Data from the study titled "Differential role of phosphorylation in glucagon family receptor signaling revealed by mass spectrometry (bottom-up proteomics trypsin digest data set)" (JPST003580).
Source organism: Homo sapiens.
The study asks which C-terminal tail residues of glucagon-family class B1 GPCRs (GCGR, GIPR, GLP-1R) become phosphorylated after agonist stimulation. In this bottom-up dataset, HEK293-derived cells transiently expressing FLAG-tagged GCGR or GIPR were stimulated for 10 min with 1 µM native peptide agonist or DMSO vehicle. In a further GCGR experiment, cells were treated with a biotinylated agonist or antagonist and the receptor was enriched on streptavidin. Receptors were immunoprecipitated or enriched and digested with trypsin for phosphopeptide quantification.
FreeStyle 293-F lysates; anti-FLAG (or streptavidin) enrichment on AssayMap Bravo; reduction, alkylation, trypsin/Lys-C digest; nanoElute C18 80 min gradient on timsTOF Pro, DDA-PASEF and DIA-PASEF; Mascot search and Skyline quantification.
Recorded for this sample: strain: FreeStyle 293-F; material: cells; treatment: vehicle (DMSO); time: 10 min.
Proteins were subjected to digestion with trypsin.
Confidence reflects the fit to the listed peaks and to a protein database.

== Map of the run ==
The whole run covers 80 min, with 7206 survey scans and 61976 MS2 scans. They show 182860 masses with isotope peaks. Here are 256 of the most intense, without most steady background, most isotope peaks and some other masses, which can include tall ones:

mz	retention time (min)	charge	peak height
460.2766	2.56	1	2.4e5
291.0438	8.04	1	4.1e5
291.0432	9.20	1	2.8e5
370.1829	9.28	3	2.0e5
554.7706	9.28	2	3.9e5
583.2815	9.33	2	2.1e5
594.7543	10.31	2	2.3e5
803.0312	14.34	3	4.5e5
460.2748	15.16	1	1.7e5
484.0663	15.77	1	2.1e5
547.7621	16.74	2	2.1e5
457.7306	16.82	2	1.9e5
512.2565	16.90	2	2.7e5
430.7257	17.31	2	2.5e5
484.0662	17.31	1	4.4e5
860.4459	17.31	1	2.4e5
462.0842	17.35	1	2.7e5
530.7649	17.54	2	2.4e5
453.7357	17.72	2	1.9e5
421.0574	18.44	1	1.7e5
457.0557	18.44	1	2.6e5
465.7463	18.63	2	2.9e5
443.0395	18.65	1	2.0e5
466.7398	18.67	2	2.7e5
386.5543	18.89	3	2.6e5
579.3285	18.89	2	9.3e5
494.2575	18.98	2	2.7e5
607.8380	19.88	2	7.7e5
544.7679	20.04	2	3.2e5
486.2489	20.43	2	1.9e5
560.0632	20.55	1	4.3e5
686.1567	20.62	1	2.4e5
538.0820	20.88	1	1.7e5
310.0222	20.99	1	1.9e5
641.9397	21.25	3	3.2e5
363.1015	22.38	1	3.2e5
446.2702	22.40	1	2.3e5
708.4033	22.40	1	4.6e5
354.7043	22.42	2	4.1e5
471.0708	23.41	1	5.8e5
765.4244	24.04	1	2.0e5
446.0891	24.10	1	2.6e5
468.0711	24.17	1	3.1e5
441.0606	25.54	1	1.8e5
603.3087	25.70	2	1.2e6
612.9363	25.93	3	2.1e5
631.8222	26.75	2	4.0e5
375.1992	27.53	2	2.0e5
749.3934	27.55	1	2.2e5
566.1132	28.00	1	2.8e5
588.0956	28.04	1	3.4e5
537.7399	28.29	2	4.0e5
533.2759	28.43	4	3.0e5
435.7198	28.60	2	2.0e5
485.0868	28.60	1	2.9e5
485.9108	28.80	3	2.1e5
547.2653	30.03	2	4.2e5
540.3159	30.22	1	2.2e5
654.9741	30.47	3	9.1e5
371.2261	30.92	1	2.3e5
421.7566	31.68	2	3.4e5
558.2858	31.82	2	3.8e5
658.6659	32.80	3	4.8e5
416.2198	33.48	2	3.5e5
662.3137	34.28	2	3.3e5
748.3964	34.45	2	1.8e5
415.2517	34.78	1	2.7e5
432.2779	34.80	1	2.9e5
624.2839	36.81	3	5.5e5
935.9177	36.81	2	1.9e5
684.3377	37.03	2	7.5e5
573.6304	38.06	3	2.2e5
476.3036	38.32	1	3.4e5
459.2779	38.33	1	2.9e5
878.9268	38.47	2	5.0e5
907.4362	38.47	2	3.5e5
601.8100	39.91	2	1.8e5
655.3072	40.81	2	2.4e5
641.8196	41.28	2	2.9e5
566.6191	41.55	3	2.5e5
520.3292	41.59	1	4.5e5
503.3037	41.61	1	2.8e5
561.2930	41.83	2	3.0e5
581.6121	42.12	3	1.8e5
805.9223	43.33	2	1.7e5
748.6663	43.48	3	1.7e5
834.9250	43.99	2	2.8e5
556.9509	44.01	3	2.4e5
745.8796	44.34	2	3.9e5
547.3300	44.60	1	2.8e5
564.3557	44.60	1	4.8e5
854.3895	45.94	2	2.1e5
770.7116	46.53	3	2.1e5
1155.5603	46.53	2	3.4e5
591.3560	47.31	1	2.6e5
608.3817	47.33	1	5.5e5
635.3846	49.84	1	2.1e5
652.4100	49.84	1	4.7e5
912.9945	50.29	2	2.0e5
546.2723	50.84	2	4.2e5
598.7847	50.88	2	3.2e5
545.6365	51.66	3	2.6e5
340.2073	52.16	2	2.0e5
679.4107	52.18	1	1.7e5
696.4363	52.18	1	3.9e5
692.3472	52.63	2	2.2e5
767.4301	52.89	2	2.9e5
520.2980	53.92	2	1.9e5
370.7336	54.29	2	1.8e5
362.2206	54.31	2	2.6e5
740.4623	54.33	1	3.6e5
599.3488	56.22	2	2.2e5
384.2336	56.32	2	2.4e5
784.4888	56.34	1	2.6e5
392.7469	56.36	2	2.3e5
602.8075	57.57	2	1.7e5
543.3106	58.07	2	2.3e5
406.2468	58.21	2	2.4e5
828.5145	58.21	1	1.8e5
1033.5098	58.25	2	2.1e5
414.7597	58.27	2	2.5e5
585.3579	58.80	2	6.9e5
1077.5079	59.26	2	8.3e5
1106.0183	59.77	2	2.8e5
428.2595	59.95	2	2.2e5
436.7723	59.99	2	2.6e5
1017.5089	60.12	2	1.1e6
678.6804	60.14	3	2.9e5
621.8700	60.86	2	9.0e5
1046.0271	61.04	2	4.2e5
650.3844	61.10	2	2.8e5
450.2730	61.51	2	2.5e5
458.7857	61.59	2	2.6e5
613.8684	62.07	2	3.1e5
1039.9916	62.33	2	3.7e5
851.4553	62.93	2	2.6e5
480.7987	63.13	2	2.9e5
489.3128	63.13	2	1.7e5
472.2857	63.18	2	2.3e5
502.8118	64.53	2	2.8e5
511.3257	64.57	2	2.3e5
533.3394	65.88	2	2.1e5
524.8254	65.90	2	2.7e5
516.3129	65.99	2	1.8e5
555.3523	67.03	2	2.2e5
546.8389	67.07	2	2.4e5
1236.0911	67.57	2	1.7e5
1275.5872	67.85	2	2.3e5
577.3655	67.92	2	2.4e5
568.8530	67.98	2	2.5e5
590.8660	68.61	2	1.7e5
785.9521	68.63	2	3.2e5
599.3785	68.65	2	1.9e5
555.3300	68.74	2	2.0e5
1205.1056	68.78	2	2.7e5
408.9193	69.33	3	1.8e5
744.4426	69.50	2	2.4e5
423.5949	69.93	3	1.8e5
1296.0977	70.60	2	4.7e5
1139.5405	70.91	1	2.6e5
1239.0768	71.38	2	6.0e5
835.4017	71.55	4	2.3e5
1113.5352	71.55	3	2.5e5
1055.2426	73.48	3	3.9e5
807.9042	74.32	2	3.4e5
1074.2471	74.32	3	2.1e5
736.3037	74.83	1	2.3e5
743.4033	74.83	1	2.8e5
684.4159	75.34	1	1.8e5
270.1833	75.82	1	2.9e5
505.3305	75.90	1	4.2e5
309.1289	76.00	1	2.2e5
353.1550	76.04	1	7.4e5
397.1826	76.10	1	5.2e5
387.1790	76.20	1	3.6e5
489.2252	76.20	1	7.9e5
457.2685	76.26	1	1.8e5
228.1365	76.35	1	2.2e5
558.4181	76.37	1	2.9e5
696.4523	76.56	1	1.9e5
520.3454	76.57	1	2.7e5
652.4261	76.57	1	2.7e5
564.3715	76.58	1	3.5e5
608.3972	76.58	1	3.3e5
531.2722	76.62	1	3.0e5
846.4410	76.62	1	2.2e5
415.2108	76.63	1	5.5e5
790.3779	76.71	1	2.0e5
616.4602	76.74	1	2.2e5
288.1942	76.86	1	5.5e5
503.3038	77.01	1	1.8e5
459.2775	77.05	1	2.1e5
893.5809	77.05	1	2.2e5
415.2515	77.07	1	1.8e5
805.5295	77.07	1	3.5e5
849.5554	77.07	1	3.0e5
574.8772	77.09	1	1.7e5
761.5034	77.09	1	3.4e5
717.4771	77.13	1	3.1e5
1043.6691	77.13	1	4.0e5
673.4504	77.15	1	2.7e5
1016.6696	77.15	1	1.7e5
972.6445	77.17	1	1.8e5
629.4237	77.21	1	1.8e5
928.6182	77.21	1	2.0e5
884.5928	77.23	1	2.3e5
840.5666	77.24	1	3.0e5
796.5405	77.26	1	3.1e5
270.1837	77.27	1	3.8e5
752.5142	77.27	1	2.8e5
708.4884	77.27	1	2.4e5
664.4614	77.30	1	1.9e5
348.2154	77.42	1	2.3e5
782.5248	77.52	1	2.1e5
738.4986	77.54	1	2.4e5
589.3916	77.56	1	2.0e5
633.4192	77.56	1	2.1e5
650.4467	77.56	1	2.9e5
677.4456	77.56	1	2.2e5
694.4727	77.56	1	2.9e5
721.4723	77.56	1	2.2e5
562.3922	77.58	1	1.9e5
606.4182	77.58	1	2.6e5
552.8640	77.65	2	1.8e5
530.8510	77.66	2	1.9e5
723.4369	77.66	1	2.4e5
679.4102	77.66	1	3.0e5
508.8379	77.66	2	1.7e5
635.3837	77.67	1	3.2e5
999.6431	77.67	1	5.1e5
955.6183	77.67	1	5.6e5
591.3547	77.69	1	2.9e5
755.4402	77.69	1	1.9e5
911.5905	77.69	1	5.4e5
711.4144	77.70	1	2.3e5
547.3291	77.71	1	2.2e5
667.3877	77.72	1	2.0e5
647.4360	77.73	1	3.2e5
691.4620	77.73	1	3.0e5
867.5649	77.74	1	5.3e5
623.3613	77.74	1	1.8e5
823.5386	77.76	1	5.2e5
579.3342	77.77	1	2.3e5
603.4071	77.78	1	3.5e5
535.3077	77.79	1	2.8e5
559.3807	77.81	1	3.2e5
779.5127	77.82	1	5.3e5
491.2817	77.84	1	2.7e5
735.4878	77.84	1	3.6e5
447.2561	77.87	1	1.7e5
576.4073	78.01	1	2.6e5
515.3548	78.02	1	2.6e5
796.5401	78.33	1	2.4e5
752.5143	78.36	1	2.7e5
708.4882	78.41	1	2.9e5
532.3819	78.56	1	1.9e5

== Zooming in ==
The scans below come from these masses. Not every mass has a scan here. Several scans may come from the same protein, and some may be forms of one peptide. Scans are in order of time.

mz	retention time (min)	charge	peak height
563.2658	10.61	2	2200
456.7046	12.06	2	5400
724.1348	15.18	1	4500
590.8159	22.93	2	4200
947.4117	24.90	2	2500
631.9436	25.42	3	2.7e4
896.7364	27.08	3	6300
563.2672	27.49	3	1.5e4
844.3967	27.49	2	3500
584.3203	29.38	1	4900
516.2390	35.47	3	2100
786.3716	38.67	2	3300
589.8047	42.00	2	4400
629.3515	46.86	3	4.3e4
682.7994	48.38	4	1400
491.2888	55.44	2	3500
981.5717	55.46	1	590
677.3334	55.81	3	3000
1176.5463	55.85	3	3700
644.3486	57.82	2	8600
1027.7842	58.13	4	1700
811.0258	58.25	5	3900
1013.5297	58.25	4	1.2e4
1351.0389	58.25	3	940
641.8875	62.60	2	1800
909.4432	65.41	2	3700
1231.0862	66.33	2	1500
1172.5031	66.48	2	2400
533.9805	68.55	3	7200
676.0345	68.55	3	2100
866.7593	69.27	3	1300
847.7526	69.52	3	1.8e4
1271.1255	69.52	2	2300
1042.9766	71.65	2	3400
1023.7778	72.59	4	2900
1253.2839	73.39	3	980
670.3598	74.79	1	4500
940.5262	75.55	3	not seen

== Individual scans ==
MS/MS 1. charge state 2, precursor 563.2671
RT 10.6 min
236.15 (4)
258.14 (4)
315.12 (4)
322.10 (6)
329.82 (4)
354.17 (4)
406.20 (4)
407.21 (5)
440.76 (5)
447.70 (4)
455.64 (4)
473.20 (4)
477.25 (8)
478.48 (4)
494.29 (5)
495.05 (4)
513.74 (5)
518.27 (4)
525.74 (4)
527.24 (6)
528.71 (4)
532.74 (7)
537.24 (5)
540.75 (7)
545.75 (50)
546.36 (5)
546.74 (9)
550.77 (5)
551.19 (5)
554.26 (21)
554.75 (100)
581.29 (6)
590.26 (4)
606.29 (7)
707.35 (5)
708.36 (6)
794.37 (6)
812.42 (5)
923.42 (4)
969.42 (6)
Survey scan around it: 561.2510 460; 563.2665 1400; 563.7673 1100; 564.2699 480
Peptide matches: no confident match

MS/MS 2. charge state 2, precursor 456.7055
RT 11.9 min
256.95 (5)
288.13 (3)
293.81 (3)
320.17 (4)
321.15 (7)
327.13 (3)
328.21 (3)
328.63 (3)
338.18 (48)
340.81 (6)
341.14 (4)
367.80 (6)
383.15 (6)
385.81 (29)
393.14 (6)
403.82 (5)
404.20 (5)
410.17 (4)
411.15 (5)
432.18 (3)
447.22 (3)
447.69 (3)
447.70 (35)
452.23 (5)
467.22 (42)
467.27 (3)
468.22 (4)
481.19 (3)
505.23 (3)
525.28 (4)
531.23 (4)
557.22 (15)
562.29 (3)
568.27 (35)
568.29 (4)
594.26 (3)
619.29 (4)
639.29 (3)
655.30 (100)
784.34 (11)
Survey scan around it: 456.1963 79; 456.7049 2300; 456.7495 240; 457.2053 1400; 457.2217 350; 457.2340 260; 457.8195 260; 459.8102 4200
Peptide matches:
* QESTEYR (0.99)
Protein: Vimentin (VIM, P08670)
What each peak is:
655.30 → y5
338.18 → y2
467.22 → y3
447.70 → prec-H2O++
568.27 → y4
557.22 → b5-H2O
784.34 → y6
321.15 → y2-NH3
481.19 → int. STEY
327.13 → b3-H2O

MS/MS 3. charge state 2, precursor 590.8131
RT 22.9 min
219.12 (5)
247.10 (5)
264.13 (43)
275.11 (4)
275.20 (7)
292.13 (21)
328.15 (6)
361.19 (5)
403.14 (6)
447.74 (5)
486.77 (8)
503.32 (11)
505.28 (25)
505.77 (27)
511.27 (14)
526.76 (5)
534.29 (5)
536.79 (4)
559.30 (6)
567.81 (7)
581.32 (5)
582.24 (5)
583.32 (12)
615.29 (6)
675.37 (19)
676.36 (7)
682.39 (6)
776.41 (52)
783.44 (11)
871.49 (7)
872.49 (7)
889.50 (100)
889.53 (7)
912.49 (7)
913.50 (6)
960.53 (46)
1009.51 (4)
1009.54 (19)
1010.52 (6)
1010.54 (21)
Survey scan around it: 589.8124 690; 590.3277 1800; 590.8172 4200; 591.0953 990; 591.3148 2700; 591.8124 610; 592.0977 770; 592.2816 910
Peptide matches: unknown

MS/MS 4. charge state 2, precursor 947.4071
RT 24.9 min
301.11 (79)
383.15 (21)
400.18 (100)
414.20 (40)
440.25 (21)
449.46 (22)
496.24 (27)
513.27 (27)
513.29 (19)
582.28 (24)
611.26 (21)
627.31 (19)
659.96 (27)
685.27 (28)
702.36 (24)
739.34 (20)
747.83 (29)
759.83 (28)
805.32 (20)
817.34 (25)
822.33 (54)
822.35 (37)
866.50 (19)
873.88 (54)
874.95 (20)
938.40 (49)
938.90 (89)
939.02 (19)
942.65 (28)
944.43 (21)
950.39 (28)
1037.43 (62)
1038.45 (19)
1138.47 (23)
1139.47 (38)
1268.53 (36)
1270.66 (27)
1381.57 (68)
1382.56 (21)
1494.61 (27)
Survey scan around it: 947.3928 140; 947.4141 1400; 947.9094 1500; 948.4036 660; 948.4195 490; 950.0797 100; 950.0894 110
Peptide matches:
* DGQVINETSQHH[Carbamidomethyl]DDLE (0.60)
* DGQVINETSQHHD[Carbamidomethyl]DLE (0.10)
* DGQVINETSQH[Carbamidomethyl]HDDLE (0.05)
Same sequence; the site is what is uncertain.
Protein: Vimentin (VIM, P08670), if the peptide is right
What each peak is (best match):
400.18 → b4
938.90 → prec-NH3++
301.11 → b3
1381.57 → y11
1037.43 → y8
873.88 → b15++
822.33 → y6
938.40 → prec-H2O++
747.83 → y12++
685.27 → y5
759.83 → b13++
950.39 → y7
1494.61 → y12
496.24 → b5-NH3
513.27 → b5
817.34 → b14++
1138.47 → y9
383.15 → b4-NH3
944.43 → b9
627.31 → b6

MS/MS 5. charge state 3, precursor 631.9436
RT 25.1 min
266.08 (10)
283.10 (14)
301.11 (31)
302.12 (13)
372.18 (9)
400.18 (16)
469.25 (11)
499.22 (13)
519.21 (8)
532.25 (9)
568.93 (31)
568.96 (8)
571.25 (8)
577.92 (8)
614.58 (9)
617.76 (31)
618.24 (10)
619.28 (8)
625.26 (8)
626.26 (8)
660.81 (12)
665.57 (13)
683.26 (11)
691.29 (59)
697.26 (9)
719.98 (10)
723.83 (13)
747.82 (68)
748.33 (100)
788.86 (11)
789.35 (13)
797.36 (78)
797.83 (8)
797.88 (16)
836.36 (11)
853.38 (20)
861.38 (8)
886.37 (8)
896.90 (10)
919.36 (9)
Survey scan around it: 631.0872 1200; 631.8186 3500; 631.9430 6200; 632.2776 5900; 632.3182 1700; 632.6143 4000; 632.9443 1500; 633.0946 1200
Peptide matches:
* DGQVINETSQHH[Carbamidomethyl]DDLE (0.15)
* DGQVINETSQH[Carbamidomethyl]HDDLE (0.15)
Same sequence; the site is what is uncertain.
Protein: Vimentin (VIM, P08670), if the peptide is right
What each peak is (best match):
748.33 → y12++ M+1
797.36 → y13++
747.82 → y12++
691.29 → y11++
301.11 → b3
400.18 → b4
283.10 → b3-H2O
372.18 → a4
519.21 → y8++
626.26 → prec-NH3+++
625.26 → y10-H2O++
861.38 → y14++

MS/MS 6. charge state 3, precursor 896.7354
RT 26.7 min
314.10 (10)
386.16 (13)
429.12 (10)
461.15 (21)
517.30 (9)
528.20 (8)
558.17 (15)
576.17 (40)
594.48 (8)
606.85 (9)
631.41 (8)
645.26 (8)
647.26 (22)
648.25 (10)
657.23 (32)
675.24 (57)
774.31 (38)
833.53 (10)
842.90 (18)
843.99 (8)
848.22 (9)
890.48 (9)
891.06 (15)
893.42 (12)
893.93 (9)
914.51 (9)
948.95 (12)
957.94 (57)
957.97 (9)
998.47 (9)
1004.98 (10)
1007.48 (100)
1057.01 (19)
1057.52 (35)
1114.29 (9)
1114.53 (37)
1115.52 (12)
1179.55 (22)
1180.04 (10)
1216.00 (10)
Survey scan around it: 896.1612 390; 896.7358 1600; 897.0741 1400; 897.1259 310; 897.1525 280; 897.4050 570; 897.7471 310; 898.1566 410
Peptide matches:
* DSEEDVVETPAVSHDEHTH[Carbamidomethyl]QEIK (0.10)
* DSEEDVVETPAVSHDEH[Carbamidomethyl]THQEIK (0.10)
* DSEEDVVETPAVSH[Carbamidomethyl]DEHTHQEIK (0.10)
Same sequence; the site is what is uncertain.
Protein: Lipoamide acyltransferase component of branched-chain alpha-keto acid dehydrogenase complex, mitochondrial (DBT, P11182), if the peptide is right
What each peak is (best match):
1007.48 → y17++
675.24 → b6
957.94 → y16++
576.17 → b5
774.31 → b7
1114.53 → y19++
1057.52 → y18++ M+1
657.23 → b6-H2O
461.15 → b4
1057.01 → y18++
842.90 → y14++
891.06 → prec-NH3+++
558.17 → b5-H2O
893.42 → y15++
948.95 → y16-H2O++
314.10 → b3-H2O
998.47 → y17-H2O++
517.30 → y4

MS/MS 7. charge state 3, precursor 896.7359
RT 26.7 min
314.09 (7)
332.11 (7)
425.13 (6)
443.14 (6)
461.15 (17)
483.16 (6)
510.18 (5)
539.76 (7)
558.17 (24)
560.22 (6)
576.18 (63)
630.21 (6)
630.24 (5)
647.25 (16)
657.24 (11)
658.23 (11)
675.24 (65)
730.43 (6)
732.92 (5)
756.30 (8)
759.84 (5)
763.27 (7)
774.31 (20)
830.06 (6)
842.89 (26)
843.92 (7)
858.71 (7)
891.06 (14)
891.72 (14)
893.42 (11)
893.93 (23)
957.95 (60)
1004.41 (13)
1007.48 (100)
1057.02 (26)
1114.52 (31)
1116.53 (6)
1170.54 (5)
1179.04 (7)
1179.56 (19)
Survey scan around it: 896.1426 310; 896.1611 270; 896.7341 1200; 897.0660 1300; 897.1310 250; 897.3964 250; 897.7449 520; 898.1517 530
Peptide matches:
* DSEEDVVETPAVSHDEHTH[Carbamidomethyl]QEIK (0.10)
* DSEEDVVETPAVSHDEH[Carbamidomethyl]THQEIK (0.10)
* DSEEDVVETPAVSH[Carbamidomethyl]DEHTHQEIK (0.10)
Same sequence; the site is what is uncertain.
Protein: Lipoamide acyltransferase component of branched-chain alpha-keto acid dehydrogenase complex, mitochondrial (DBT, P11182), if the peptide is right
What each peak is (best match):
1007.48 → y17++
675.24 → b6
576.18 → b5
957.95 → y16++
1114.52 → y19++
1057.02 → y18++
842.89 → y14++
558.17 → b5-H2O
893.93 → y15++ M+1
774.31 → b7
461.15 → b4
891.06 → prec-NH3+++
1004.41 → b9
657.24 → b6-H2O
893.42 → y15++
756.30 → b7-H2O
314.09 → b3-H2O
332.11 → b3
539.76 → y8++
1179.04 → y20++
443.14 → b4-H2O
1170.54 → y20-NH3++

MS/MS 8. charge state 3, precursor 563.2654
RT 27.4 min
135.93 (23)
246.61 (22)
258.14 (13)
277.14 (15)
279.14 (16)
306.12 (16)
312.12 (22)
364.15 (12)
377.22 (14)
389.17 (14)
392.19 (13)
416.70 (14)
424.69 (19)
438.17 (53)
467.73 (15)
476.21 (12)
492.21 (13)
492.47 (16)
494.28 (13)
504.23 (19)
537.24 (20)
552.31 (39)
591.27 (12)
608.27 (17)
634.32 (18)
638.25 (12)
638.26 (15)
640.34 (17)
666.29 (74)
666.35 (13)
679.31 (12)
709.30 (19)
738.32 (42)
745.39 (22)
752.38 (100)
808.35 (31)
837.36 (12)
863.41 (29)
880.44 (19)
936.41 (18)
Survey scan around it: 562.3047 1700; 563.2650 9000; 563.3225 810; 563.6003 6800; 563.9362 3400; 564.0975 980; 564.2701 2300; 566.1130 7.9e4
Peptide matches:
* GHENVEAAQAEYIEK (0.99)
Protein: Propionyl-CoA carboxylase beta chain, mitochondrial (PCCB, P05166)
What each peak is:
752.38 → y6
666.29 → b6
438.17 → b4
552.31 → y4
808.35 → b8
863.41 → y7-NH3
537.24 → b5
880.44 → y7
504.23 → b10++
936.41 → b9
306.12 → b3-H2O
467.73 → y8-NH3++
492.21 → int. QAEY
364.15 → int. AEY

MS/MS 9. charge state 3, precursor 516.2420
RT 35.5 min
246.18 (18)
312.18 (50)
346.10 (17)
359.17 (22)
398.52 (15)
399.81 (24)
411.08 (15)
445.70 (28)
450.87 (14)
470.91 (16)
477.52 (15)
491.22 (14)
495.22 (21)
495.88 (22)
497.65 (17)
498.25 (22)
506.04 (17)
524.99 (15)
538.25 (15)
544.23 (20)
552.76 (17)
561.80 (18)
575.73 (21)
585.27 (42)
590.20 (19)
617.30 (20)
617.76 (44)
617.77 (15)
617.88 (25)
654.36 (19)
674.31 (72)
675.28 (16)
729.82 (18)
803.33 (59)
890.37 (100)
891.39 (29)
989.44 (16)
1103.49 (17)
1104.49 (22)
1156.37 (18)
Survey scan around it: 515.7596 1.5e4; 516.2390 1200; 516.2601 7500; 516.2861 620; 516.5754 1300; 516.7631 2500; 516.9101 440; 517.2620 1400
Peptide matches:
* AQIMNVSW[Dioxidation]SADHR (0.90)
Protein: Lipoamide acyltransferase component of branched-chain alpha-keto acid dehydrogenase complex, mitochondrial (DBT, P11182)
What each peak is:
890.37 → y7
674.31 → y11++
803.33 → y6
312.18 → y2
585.27 → y5
445.70 → y7++
1104.49 → y9 M+1
498.25 → y4
495.22 → y8++
729.82 → y12-NH3++
1103.49 → y9
989.44 → y8
617.77 → y10++

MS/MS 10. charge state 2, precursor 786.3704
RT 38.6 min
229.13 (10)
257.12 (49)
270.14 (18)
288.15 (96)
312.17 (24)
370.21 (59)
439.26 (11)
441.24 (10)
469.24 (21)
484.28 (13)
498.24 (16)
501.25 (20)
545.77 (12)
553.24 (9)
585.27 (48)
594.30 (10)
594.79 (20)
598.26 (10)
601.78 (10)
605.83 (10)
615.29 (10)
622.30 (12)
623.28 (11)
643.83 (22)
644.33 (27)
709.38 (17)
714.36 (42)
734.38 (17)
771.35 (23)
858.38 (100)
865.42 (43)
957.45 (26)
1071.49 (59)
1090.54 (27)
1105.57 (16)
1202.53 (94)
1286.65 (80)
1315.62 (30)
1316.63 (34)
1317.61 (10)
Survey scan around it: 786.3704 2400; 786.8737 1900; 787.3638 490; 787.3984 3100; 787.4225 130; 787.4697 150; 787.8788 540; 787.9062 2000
Compared with scan 9, this peptide measures about 25.02 Da heavier. The peaks in common include scan 9's y2, y4 and y5.
Peptide matches:
* [Carbamidomethyl]-AQIMNVSWSADHR (0.70)
Protein: Lipoamide acyltransferase component of branched-chain alpha-keto acid dehydrogenase complex, mitochondrial (DBT, P11182), if the peptide is right
What each peak is:
858.38 → y7
1202.53 → y10
1071.49 → y9
370.21 → b3
257.12 → b2
585.27 → y5
714.36 → b6
1316.63 → y11 M+1
1315.62 → y11
957.45 → y8
312.17 → y2
771.35 → y6
501.25 → b4
498.24 → y4
601.78 → y10++
598.26 → b5-NH3
615.29 → b5
229.13 → a2

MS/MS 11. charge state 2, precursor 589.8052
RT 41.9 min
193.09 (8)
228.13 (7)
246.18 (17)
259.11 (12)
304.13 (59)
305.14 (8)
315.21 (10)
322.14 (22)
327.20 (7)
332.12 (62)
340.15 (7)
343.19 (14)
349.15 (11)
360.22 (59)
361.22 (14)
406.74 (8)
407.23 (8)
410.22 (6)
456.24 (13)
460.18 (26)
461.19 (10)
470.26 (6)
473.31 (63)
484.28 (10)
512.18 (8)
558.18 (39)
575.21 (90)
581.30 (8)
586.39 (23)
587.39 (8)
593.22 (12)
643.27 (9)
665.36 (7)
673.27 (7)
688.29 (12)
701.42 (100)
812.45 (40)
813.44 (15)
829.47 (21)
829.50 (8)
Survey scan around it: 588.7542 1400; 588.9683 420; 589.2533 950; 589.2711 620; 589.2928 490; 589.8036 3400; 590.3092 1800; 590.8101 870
Peptide matches:
* E[Carbamidomethyl]YQDLLNVK (0.25)
* [Carbamidomethyl]-EYQDLLNVK (0.25)
Same sequence; the site is what is uncertain.
Protein: Vimentin (VIM, P08670) (or a close relative), if the peptide is right
What each peak is (best match):
701.42 → y6
575.21 → b4-H2O
473.31 → y4
332.12 → b2-H2O
360.22 → y3
812.45 → y7-NH3
460.18 → b3-H2O
586.39 → y5
322.14 → a2
829.47 → y7
246.18 → y2
343.19 → y3-NH3
456.24 → int. DLLN
688.29 → b5-H2O
593.22 → b4
581.30 → prec-NH3++
327.20 → int. LNV
470.26 → int. QDLL

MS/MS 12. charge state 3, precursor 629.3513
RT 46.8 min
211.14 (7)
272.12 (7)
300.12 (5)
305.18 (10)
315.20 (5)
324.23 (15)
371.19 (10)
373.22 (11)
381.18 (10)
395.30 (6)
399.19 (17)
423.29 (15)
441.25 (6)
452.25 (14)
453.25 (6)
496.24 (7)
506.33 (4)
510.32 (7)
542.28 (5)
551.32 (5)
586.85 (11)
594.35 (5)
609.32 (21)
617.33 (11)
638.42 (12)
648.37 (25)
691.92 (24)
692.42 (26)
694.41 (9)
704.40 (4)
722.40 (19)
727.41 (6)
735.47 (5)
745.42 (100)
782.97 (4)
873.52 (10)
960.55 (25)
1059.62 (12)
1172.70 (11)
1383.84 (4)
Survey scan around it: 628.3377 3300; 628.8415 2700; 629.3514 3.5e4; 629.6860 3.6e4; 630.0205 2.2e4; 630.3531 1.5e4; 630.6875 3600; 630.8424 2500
Peptide matches:
* LMARQRPVMLVGTAGTGK (0.60)
Protein: Dynein axonemal heavy chain 9 (DNAH9, Q9NYC9), if the peptide is right
What each peak is:
648.37 → b11++
305.18 → y3
727.41 → b13++

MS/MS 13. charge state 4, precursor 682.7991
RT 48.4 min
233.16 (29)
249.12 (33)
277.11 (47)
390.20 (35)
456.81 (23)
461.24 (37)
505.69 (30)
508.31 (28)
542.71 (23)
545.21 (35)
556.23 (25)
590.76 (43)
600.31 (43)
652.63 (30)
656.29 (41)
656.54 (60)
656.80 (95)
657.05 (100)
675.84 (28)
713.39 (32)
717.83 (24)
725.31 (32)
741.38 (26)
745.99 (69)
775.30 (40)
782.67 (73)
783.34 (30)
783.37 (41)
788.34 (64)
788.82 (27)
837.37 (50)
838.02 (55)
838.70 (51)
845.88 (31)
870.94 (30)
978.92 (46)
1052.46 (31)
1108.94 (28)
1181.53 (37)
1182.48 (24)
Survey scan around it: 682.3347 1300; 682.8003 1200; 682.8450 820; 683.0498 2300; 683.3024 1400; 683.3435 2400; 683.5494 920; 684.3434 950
Peptide matches:
* LFEFMHETHDGVQDM[Carbamidomethyl]AC[Carbamidomethyl]DTFIK (0.10)
* LFEFMHETH[Carbamidomethyl]DGVQDMAC[Carbamidomethyl]DTFIK (0.10)
* LFEFMH[Carbamidomethyl]ETHDGVQDMAC[Carbamidomethyl]DTFIK (0.05)
* [Carbamidomethyl]-LFEFMHETHDGVQDMAC[Carbamidomethyl]DTFIK (0.05)
Same sequence; the site is what is uncertain.
Protein: Exportin-1 (XPO1, O14980), if the peptide is right
What each peak is (best match):
837.37 → y7-NH3
783.37 → y6
390.20 → b3
233.16 → a2
508.31 → y4

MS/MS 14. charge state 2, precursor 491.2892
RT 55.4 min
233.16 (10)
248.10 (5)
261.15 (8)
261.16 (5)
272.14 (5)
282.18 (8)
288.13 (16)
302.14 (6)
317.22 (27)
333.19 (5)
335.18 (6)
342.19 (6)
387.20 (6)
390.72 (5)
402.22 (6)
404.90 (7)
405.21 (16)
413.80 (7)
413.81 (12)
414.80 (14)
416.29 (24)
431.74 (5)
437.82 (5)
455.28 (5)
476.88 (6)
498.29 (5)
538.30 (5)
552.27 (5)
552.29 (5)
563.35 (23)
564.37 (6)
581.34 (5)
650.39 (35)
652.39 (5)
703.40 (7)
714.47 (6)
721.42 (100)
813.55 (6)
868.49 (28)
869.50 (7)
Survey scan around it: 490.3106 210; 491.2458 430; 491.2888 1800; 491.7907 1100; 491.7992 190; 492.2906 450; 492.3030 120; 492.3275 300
Peptide matches:
* LAFFSVGLK (0.85)
* LFAFSVGLK (0.10)
Two adjacent residues could be the other way round.
Protein: Serum paraoxonase/arylesterase 2 (PON2, Q15165)
What each peak is (best match):
650.39 → y6
868.49 → y8
317.22 → y3
416.29 → y4
390.72 → y7-NH3++

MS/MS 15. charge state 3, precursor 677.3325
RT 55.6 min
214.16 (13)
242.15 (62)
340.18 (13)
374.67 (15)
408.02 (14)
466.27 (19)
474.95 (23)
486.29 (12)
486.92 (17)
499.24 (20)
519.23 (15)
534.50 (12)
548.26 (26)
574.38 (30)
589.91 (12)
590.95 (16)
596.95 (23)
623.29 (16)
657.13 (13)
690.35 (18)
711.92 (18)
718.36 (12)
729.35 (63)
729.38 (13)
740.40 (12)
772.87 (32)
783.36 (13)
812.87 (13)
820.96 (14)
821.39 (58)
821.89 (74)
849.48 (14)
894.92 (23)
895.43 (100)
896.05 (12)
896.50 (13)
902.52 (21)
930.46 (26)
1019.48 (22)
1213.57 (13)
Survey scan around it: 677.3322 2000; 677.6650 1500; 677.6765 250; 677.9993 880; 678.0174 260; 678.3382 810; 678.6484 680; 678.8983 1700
Peptide matches:
* [Carbamidomethyl]-LAFPSPFGHLSEGFSHSR (0.35)
Protein: Sequestosome-1 (SQSTM1, Q13501), if the peptide is right
What each peak is:
821.89 → y15++ M+1
729.35 → y13++
242.15 → b2
821.39 → y15++
772.87 → b14++
930.46 → y17++
894.92 → y16++
596.95 → y16+++
1019.48 → y9
690.35 → b13-H2O++
623.29 → int. PSPFGH
812.87 → y15-NH3++
214.16 → a2
1213.57 → y11

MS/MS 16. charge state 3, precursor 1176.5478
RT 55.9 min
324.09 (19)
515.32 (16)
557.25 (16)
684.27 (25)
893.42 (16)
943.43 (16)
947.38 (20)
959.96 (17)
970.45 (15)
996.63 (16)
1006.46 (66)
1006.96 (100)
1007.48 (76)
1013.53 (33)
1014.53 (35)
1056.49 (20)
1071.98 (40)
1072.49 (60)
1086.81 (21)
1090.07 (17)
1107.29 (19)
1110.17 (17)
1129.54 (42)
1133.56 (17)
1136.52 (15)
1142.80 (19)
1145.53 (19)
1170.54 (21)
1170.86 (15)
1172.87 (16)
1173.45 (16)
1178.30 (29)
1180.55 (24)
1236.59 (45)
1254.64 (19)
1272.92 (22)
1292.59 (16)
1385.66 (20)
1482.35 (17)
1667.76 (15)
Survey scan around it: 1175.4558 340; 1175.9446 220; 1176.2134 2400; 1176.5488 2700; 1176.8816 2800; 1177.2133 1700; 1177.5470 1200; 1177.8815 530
Peptide matches:
* EVDPSTGELQSLQMPESEGPSSLDPSQ[Deamidated]EGPTGLK (0.55)
Protein: Sequestosome-1 (SQSTM1, Q13501), if the peptide is right
What each peak is:
1006.96 → y20++
1072.49 → y21++
1236.59 → y24++
1129.54 → y11
1014.53 → y10
1170.54 → prec-H2O+++
1056.49 → b10
515.32 → y5
1136.52 → y22++
1170.86 → prec-NH3+++

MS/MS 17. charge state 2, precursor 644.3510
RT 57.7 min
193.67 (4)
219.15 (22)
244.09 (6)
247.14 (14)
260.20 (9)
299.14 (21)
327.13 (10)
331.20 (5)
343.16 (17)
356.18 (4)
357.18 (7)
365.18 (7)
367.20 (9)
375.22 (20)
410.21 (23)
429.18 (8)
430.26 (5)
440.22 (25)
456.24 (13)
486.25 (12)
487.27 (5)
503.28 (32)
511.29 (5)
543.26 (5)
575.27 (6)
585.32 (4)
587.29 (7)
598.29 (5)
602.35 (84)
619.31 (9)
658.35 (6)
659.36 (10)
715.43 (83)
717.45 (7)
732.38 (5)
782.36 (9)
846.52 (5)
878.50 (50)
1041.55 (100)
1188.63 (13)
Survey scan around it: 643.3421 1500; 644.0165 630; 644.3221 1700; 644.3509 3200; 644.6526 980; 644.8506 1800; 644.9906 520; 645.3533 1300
Peptide matches:
* VFYYLVQDLK (0.99)
Protein: Protein mago nashi homolog 2 (MAGOHB, Q96A72) (or a close relative)
What each peak is:
1041.55 → y8
602.35 → y5
715.43 → y6
878.50 → y7
503.28 → y4
440.22 → int. YYL
410.21 → b3
219.15 → a2
299.14 → int. YY-CO
375.22 → y3
343.16 → int. VQD
247.14 → b2
456.24 → int. LVQD
1188.63 → y9
486.25 → y4-NH3
327.13 → int. YY
260.20 → y2
357.18 → int. QDL
587.29 → int. FYYL
585.32 → y5-NH3

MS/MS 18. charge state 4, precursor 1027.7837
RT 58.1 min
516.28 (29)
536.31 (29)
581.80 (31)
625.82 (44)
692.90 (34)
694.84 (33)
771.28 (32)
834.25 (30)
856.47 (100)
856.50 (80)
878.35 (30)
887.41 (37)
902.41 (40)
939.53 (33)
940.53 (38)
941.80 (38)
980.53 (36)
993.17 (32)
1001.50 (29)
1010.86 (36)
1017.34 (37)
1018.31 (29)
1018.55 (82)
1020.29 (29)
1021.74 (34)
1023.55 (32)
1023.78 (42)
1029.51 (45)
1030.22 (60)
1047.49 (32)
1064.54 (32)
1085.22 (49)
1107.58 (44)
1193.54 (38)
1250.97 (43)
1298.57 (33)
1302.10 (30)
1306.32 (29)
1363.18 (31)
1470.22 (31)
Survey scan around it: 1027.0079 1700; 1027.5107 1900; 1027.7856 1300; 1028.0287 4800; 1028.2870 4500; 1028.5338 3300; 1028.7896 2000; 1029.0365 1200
Peptide matches:
* [Carbamidomethyl]-KLHEEEIQELQAQIQEQHVQIDVDVSKPDLTAALR (0.15)
* KLH[Carbamidomethyl]EEEIQELQAQIQEQHVQIDVDVSKPDLTAALR (0.10)
Same sequence; the site is what is uncertain.
Protein: Vimentin (VIM, P08670), if the peptide is right
What each peak is (best match):
856.50 → y8
941.80 → b23+++
980.53 → y18-NH3++
692.90 → y13++
1023.55 → prec-NH3++++
1047.49 → b8-NH3
1064.54 → b8
536.31 → y10++

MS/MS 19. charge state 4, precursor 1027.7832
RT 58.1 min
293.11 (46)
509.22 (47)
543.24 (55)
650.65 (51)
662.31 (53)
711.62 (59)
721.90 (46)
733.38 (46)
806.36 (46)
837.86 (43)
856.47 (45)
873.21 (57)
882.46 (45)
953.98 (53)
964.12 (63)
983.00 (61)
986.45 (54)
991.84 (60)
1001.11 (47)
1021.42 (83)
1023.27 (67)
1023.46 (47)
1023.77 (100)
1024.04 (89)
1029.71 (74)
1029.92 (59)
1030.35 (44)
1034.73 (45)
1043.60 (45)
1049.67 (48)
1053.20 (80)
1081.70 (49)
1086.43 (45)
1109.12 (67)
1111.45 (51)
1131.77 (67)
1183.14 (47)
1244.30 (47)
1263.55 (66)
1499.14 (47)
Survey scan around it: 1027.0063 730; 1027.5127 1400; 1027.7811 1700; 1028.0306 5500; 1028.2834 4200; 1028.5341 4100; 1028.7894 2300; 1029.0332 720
Peptide matches: none found

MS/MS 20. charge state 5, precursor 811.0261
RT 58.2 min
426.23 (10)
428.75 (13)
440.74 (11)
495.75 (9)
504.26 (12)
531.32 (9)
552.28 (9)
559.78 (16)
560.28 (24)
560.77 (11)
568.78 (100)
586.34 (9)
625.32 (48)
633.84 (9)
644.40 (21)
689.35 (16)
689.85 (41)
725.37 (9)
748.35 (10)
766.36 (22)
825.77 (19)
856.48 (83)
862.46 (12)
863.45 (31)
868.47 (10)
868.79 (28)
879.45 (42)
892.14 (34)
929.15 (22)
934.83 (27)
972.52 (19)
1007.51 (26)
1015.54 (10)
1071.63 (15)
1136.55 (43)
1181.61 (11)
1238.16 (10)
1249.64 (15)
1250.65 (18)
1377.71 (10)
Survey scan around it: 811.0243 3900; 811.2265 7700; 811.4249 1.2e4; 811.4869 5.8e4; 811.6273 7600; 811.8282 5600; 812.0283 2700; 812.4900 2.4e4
Peptide matches:
* KLHEEEIQELQAQIQEQHVQIDVDVSKPDLTAALR (0.90)
Protein: Vimentin (VIM, P08670)
What each peak is:
568.78 → b9++
856.48 → y8
625.32 → b10++
1136.55 → b9
879.45 → b7
892.14 → y24+++
934.83 → y25+++
1007.51 → b8
560.28 → b9-NH3++
766.36 → b6
644.40 → y6
972.52 → y26+++
825.77 → y22+++
1250.65 → b10 M+1
689.35 → b11++
559.78 → b9-H2O++
1071.63 → y10
1249.64 → b10
428.75 → y8++
862.46 → y16-NH3++
504.26 → b8++
1181.61 → y21++
868.47 → y23+++
748.35 → b6-H2O
1377.71 → b11
1238.16 → y22++
1015.54 → y27+++
531.32 → y5
495.75 → b8-NH3++

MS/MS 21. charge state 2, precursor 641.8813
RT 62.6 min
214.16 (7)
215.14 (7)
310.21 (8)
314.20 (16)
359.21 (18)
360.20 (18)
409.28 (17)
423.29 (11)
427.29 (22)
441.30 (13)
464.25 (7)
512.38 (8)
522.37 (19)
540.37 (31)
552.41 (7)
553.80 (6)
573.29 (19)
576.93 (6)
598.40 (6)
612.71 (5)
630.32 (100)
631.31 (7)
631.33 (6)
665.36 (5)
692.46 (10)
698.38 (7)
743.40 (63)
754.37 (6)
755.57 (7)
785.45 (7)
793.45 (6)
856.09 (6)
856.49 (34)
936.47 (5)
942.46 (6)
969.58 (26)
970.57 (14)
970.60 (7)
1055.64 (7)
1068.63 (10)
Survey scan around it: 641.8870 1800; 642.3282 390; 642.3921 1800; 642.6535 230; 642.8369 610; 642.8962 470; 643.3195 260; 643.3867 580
Peptide matches:
* TLVLLLGVDPSR (0.90)
Protein: Serine/threonine-protein kinase mTOR (MTOR, P42345)
What each peak is:
630.32 → y6
743.40 → y7
856.49 → y8
540.37 → b5
969.58 → y9
427.29 → b4
573.29 → y5
522.37 → b5-H2O
359.21 → y3
409.28 → b4-H2O
314.20 → b3
1068.63 → y10
692.46 → b7-H2O
512.38 → a5
215.14 → b2

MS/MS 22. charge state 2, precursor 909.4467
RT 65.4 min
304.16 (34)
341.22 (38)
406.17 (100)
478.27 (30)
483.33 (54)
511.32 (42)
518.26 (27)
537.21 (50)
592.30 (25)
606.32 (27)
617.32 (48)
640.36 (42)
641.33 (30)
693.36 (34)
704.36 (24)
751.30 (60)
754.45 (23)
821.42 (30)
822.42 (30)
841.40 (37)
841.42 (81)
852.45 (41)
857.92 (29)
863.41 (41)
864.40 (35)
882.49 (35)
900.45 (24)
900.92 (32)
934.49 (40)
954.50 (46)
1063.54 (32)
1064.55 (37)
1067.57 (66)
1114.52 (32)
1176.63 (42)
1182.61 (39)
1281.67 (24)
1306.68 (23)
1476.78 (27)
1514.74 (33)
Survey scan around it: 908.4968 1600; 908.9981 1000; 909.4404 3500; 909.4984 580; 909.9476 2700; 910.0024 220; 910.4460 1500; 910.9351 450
Peptide matches:
* [Carbamidomethyl]-AYNMVDIIHSVVDER (0.70)
Protein: Propionyl-CoA carboxylase beta chain, mitochondrial (PCCB, P05166), if the peptide is right
What each peak is:
406.17 → b3
841.42 → y7
1067.57 → y9
751.30 → b6
537.21 → b4
617.32 → y5
954.50 → y8
1182.61 → y10
864.40 → b7
304.16 → y2
1514.74 → b13
1114.52 → b9
900.92 → prec-NH3++
641.33 → y11++
518.26 → y4
1281.67 → y11
900.45 → prec-H2O++
704.36 → y6

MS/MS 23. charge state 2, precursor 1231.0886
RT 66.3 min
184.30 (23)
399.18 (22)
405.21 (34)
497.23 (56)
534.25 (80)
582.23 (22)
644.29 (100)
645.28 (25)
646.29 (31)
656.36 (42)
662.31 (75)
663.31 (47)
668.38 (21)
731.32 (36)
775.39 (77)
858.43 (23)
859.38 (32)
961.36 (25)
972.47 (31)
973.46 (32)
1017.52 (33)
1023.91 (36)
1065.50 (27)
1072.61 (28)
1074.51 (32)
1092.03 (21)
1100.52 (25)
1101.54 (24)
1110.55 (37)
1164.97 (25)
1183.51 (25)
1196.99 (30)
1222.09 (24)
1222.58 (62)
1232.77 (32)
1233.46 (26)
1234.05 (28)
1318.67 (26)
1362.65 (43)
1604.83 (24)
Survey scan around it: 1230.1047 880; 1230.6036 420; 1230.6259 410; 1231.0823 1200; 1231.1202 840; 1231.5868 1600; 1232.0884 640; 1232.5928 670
Peptide matches:
* [Carbamidomethyl]-DAASLESQLQDTQELLQEETR (0.75)
Protein: Myosin-10 (MYH10, P35580), if the peptide is right
What each peak is:
644.29 → b6
534.25 → y4
775.39 → y6
662.31 → y5
1222.58 → prec-NH3++
497.23 → b5-H2O
731.32 → b7
405.21 → y3
1017.52 → y8
859.38 → b8
1065.50 → y18-NH3++
645.28 → y5-NH3
1100.52 → b10
1222.09 → prec-H2O++

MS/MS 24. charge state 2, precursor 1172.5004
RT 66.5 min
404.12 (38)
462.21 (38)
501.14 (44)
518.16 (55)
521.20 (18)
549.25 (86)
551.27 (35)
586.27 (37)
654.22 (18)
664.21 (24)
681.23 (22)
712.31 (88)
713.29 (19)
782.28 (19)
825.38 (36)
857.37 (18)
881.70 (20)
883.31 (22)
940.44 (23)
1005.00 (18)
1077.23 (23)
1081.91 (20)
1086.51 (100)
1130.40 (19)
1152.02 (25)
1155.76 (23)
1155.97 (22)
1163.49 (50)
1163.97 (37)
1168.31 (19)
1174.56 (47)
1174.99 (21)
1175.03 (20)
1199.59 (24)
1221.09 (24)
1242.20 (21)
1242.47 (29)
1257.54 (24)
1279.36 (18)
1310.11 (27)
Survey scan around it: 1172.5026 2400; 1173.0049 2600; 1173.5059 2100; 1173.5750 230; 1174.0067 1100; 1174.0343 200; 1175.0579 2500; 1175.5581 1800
Peptide matches:
* C[Carbamidomethyl]NENYTTDFIFNLYSEEGK (0.99)
Protein: ATP-dependent 6-phosphofructokinase, muscle type (PFKM, P08237)
What each peak is:
1086.51 → y9
712.31 → y6
549.25 → y5
518.16 → b4
1163.49 → prec-H2O++
501.14 → b4-NH3
404.12 → b3
462.21 → y4
1163.97 → prec-NH3++
825.38 → y7
1199.59 → y10
664.21 → b5-NH3
681.23 → b5
883.31 → b7
782.28 → b6
521.20 → int. NENY

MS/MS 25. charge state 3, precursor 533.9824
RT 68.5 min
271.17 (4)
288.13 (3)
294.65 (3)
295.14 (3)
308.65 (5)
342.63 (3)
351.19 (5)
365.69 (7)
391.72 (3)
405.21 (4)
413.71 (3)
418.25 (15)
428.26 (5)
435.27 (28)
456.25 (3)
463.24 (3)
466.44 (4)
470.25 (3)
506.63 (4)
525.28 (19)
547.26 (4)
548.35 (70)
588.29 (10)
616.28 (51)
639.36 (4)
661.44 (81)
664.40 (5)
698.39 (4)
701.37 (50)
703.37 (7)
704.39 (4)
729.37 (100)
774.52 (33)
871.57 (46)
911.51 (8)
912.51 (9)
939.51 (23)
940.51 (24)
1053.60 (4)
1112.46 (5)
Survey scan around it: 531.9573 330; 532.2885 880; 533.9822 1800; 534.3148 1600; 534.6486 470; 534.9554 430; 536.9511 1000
Peptide matches:
* [Carbamidomethyl]-LREC[Carbamidomethyl]LPLIIFLR (0.70)
Protein: Small ribosomal subunit protein eS4, X isoform (RPS4X, P62701), if the peptide is right
What each peak is:
729.37 → b5
661.44 → y5
548.35 → y4
616.28 → b4
701.37 → a5
871.57 → y7
774.52 → y6
435.27 → y3
940.51 → b7 M+1
939.51 → b7
418.25 → y3-NH3
588.29 → a4
428.26 → a3
308.65 → b4++
271.17 → y2-NH3
413.71 → b6++
456.25 → b3
470.25 → b7++

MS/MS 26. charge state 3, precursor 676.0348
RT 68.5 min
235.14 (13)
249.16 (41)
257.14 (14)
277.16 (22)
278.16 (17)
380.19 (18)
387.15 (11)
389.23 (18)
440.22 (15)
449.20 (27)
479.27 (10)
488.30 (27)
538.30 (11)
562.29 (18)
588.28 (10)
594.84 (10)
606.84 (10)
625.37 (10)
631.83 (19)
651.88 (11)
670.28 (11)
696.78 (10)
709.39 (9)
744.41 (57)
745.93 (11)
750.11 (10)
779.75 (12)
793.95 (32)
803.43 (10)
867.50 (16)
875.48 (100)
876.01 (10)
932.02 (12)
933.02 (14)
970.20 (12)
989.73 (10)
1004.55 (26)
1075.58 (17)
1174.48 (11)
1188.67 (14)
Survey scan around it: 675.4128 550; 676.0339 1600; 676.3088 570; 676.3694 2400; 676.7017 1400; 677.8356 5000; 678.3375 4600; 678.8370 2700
Peptide matches:
* YIYVADILAHEIHVLEK (0.99)
Protein: Serum paraoxonase/arylesterase 2 (PON2, Q15165)
What each peak is:
875.48 → y15++
744.41 → y13++
249.16 → a2
793.95 → y14++
488.30 → y4
449.20 → int. YVAD
1004.55 → y8
277.16 → b2
380.19 → int. HEI
389.23 → y3
1075.58 → y9
867.50 → y7
440.22 → b3
1188.67 → y10
932.02 → y16++
538.30 → y9++
625.37 → y5
594.84 → y10++

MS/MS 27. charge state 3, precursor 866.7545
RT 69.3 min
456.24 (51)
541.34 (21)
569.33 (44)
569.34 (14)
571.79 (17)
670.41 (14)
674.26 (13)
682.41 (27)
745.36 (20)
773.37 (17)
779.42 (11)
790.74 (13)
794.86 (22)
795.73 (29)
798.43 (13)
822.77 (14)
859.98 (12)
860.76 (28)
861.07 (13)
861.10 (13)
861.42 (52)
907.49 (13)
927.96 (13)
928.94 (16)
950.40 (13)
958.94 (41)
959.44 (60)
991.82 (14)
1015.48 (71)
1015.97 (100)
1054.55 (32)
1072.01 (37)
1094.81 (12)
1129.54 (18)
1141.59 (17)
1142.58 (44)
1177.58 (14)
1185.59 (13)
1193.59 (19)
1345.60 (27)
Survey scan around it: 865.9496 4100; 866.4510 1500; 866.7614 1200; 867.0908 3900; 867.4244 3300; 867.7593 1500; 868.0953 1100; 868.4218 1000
Peptide matches:
* LDINLLDNVVNC[Carbamidomethyl]LYH[Carbamidomethyl]GEGAQQR (0.35)
Protein: Exportin-1 (XPO1, O14980), if the peptide is right
What each peak is:
1015.97 → y17++ M+1
1015.48 → y17++
959.44 → y16++ M+1
456.24 → b4
569.33 → b5
958.94 → y16++
1072.01 → y18++
860.76 → prec-H2O+++
682.41 → b6
794.86 → y13++
745.36 → y7
1185.59 → y20++
861.07 → prec-NH3+++
779.42 → b7-H2O

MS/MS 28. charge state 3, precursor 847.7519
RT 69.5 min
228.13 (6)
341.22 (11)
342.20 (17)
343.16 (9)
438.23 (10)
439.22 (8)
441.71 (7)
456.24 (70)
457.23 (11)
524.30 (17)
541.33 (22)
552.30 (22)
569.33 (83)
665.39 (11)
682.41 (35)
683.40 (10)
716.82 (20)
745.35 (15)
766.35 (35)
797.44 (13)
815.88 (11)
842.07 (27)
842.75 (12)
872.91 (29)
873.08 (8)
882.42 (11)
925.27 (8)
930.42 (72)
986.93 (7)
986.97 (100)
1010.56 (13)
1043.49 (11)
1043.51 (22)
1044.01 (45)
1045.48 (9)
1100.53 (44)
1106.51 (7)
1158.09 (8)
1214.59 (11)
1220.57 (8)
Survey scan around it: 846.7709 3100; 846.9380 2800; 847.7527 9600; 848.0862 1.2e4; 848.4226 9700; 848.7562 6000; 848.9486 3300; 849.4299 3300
Peptide matches:
* LDINLLDNVVNC[Carbamidomethyl]LYHGEGAQQR (0.99)
Protein: Exportin-1 (XPO1, O14980)
What each peak is:
986.97 → y17++
569.33 → b5
930.42 → y16++
456.24 → b4
1044.01 → y18++ M+1
1100.53 → y19++
766.35 → y13++
682.41 → b6
872.91 → y15++
842.07 → prec-NH3+++
1043.51 → y18++
552.30 → b5-NH3
541.33 → a5
716.82 → y12++
342.20 → b3
745.35 → y7
1010.56 → b9
797.44 → b7
341.22 → int. INL
665.39 → b6-NH3
882.42 → y8
815.88 → y14++
1214.59 → y21++
438.23 → b4-H2O
343.16 → int. DIN
1045.48 → y9
439.22 → b4-NH3
441.71 → y8++

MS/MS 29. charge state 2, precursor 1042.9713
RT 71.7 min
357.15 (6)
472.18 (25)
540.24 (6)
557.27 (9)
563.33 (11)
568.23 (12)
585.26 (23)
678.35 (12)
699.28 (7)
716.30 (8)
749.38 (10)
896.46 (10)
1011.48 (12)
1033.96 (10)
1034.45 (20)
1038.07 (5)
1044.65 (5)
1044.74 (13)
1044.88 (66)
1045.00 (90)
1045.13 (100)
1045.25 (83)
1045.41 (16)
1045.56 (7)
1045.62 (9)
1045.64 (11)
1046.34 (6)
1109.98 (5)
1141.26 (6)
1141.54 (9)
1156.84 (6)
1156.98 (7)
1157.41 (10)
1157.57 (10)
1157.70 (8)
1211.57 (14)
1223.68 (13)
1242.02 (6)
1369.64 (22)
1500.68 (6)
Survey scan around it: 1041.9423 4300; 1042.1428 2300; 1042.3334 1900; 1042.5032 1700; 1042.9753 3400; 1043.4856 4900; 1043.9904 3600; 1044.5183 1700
Peptide matches:
* [Carbamidomethyl]-GQNDLMGTAEDFADQFLR (0.70)
Protein: Surfeit locus protein 4 (SURF4, O15260), if the peptide is right
What each peak is:
472.18 → b4
585.26 → b5
1369.64 → y12
1034.45 → prec-NH3++
1211.57 → y10
678.35 → y5
1011.48 → y8
568.23 → b5-NH3
563.33 → y4
896.46 → y7
749.38 → y6
1033.96 → prec-H2O++
557.27 → a5
716.30 → b6
699.28 → b6-NH3
357.15 → b3
1500.68 → y13

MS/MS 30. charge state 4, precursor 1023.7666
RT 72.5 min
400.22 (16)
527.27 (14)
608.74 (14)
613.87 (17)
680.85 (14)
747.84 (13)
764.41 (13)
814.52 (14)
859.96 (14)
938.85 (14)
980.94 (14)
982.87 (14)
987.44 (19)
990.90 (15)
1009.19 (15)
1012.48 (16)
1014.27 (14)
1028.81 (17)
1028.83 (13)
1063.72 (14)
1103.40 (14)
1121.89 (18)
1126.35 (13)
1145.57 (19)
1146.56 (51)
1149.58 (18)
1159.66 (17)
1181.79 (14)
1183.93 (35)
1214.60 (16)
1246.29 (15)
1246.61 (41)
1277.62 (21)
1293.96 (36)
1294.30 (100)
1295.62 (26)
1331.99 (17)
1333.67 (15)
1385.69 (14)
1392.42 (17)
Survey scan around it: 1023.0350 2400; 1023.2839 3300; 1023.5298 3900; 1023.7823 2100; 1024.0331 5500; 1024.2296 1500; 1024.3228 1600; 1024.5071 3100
Peptide matches:
* VIGSSTLALC[Carbamidomethyl]HLASGAADAYYQFGLHC[Carbamidomethyl]WDLAAATVIIR (0.60)
Protein: Inositol monophosphatase 2 (IMPA2, O14732), if the peptide is right
What each peak is:
1294.30 → y36+++ M+1
1293.96 → y36+++
1277.62 → y22++
1145.57 → y31+++
1121.89 → y30+++
527.27 → b6-H2O
814.52 → y8

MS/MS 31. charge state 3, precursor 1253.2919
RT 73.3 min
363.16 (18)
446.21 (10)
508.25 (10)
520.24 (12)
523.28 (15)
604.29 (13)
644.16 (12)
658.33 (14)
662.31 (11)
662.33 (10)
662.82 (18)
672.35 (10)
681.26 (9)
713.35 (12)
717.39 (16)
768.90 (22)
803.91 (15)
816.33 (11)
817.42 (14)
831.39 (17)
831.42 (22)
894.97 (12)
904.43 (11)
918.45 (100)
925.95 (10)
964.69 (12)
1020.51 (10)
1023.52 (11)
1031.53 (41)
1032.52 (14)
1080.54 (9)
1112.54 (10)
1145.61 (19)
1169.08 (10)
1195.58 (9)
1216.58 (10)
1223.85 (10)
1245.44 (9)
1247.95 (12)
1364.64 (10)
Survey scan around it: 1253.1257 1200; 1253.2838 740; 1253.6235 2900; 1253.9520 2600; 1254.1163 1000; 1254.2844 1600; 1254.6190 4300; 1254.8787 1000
Peptide matches:
* [Carbamidomethyl]-AAIQTFQNTYQVLAVTFNDTSDQIISGGIDNDIK (0.30)
Protein: U5 small nuclear ribonucleoprotein 40 kDa protein (SNRNP40, Q96DI7), if the peptide is right
What each peak is:
918.45 → y9
1031.53 → y10
831.42 → y8
363.16 → int. TFN
717.39 → y6
817.42 → b7
1032.52 → b9
604.29 → y5
672.35 → b6-NH3
1195.58 → b10

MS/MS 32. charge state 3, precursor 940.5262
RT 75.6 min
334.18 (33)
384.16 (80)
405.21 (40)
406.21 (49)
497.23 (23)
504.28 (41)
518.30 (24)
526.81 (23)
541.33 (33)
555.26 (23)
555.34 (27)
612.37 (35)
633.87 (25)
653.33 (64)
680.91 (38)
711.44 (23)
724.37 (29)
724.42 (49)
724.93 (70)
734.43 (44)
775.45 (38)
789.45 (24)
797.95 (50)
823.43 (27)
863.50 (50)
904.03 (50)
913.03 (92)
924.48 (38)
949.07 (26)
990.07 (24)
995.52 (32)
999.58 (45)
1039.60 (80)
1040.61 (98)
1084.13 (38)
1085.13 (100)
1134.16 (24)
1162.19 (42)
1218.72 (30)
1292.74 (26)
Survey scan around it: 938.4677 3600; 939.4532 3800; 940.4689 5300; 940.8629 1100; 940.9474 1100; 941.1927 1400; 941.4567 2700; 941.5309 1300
Peptide matches:
* SQAPLLRWVLTLSFLVATVAVGLYAM (0.90)
Protein: Heme oxygenase 1 (HMOX1, P09601)
What each peak is:
913.03 → b16++
384.16 → y3
1039.60 → b19-H2O++
724.93 → b13-NH3++
653.33 → y6
904.03 → b16-H2O++
797.95 → b14-H2O++
863.50 → b15++
724.42 → b13-H2O++
1162.19 → b22++
405.21 → int. GLYA
924.48 → y9
1084.13 → b20++
680.91 → b12-H2O++
334.18 → int. GLY
995.52 → y10
1218.72 → b23++
724.37 → y7
555.34 → int. LRWV
823.43 → y8
990.07 → b18-H2O++
497.23 → y4

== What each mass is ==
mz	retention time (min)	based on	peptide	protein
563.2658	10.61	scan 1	unknown	-
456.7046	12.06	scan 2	QESTEYR	VIM
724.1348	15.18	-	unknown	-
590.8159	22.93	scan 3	unknown	-
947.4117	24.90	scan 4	DGQVINETSQHH[Carbamidomethyl]DDLE (uncertain)	VIM, if the peptide is right
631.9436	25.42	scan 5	DGQVINETSQHH[Carbamidomethyl]DDLE (only a guess)	VIM, if the peptide is right
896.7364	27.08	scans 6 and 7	DSEEDVVETPAVSHDEHTH[Carbamidomethyl]QEIK (only a guess)	DBT, if the peptide is right
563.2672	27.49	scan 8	GHENVEAAQAEYIEK	PCCB
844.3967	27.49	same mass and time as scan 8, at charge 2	GHENVEAAQAEYIEK	PCCB
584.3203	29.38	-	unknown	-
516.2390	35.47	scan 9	AQIMNVSW[Dioxidation]SADHR	DBT
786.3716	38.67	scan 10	[Carbamidomethyl]-AQIMNVSWSADHR (uncertain)	DBT, if the peptide is right
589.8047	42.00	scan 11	E[Carbamidomethyl]YQDLLNVK (only a guess)	VIM (or a close relative), if the peptide is right
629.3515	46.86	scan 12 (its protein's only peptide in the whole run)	LMARQRPVMLVGTAGTGK (uncertain)	DNAH9, if the peptide is right (rests on one peptide)
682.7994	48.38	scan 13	LFEFMHETHDGVQDM[Carbamidomethyl]AC[Carbamidomethyl]DTFIK (only a guess)	XPO1, if the peptide is right
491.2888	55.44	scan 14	LAFFSVGLK	PON2
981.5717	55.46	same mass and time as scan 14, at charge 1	LAFFSVGLK	PON2
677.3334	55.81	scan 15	[Carbamidomethyl]-LAFPSPFGHLSEGFSHSR (only a guess)	SQSTM1, if the peptide is right
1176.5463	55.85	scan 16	EVDPSTGELQSLQMPESEGPSSLDPSQ[Deamidated]EGPTGLK (uncertain)	SQSTM1, if the peptide is right
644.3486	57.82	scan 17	VFYYLVQDLK	MAGOHB (or a close relative)
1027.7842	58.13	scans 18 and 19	[Carbamidomethyl]-KLHEEEIQELQAQIQEQHVQIDVDVSKPDLTAALR (only a guess)	VIM, if the peptide is right
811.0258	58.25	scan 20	KLHEEEIQELQAQIQEQHVQIDVDVSKPDLTAALR	VIM
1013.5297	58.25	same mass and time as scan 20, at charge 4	KLHEEEIQELQAQIQEQHVQIDVDVSKPDLTAALR	VIM
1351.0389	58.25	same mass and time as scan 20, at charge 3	KLHEEEIQELQAQIQEQHVQIDVDVSKPDLTAALR	VIM
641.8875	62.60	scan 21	TLVLLLGVDPSR	MTOR
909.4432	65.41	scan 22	[Carbamidomethyl]-AYNMVDIIHSVVDER (uncertain)	PCCB, if the peptide is right
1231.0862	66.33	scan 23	[Carbamidomethyl]-DAASLESQLQDTQELLQEETR (uncertain)	MYH10, if the peptide is right
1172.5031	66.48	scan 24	C[Carbamidomethyl]NENYTTDFIFNLYSEEGK	PFKM
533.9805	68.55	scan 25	[Carbamidomethyl]-LREC[Carbamidomethyl]LPLIIFLR (uncertain)	RPS4X, if the peptide is right
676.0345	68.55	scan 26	YIYVADILAHEIHVLEK	PON2
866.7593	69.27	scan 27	LDINLLDNVVNC[Carbamidomethyl]LYH[Carbamidomethyl]GEGAQQR (only a guess)	XPO1, if the peptide is right
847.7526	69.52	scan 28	LDINLLDNVVNC[Carbamidomethyl]LYHGEGAQQR	XPO1
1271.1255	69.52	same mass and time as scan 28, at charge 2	LDINLLDNVVNC[Carbamidomethyl]LYHGEGAQQR	XPO1
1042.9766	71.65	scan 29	[Carbamidomethyl]-GQNDLMGTAEDFADQFLR (uncertain)	SURF4, if the peptide is right
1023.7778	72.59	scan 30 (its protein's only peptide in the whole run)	VIGSSTLALC[Carbamidomethyl]HLASGAADAYYQFGLHC[Carbamidomethyl]WDLAAATVIIR (uncertain)	IMPA2, if the peptide is right (rests on one peptide)
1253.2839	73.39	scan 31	[Carbamidomethyl]-AAIQTFQNTYQVLAVTFNDTSDQIISGGIDNDIK (only a guess)	SNRNP40, if the peptide is right
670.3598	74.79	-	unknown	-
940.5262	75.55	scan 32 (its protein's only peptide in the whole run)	SQAPLLRWVLTLSFLVATVAVGLYAM	HMOX1 (rests on one peptide)

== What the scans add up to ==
- Scans 2 and 20: 2 peptides of Vimentin (VIM, P08670). These scans cover residues 236-270 and 314-320 of its 466 residues. Scans 4, 5, 11 and 18 may belong here too.
- Scans 14 and 26: 2 peptides of Serum paraoxonase/arylesterase 2 (PON2, Q15165). These scans cover residues 62-70 and 233-249 of its 354 residues.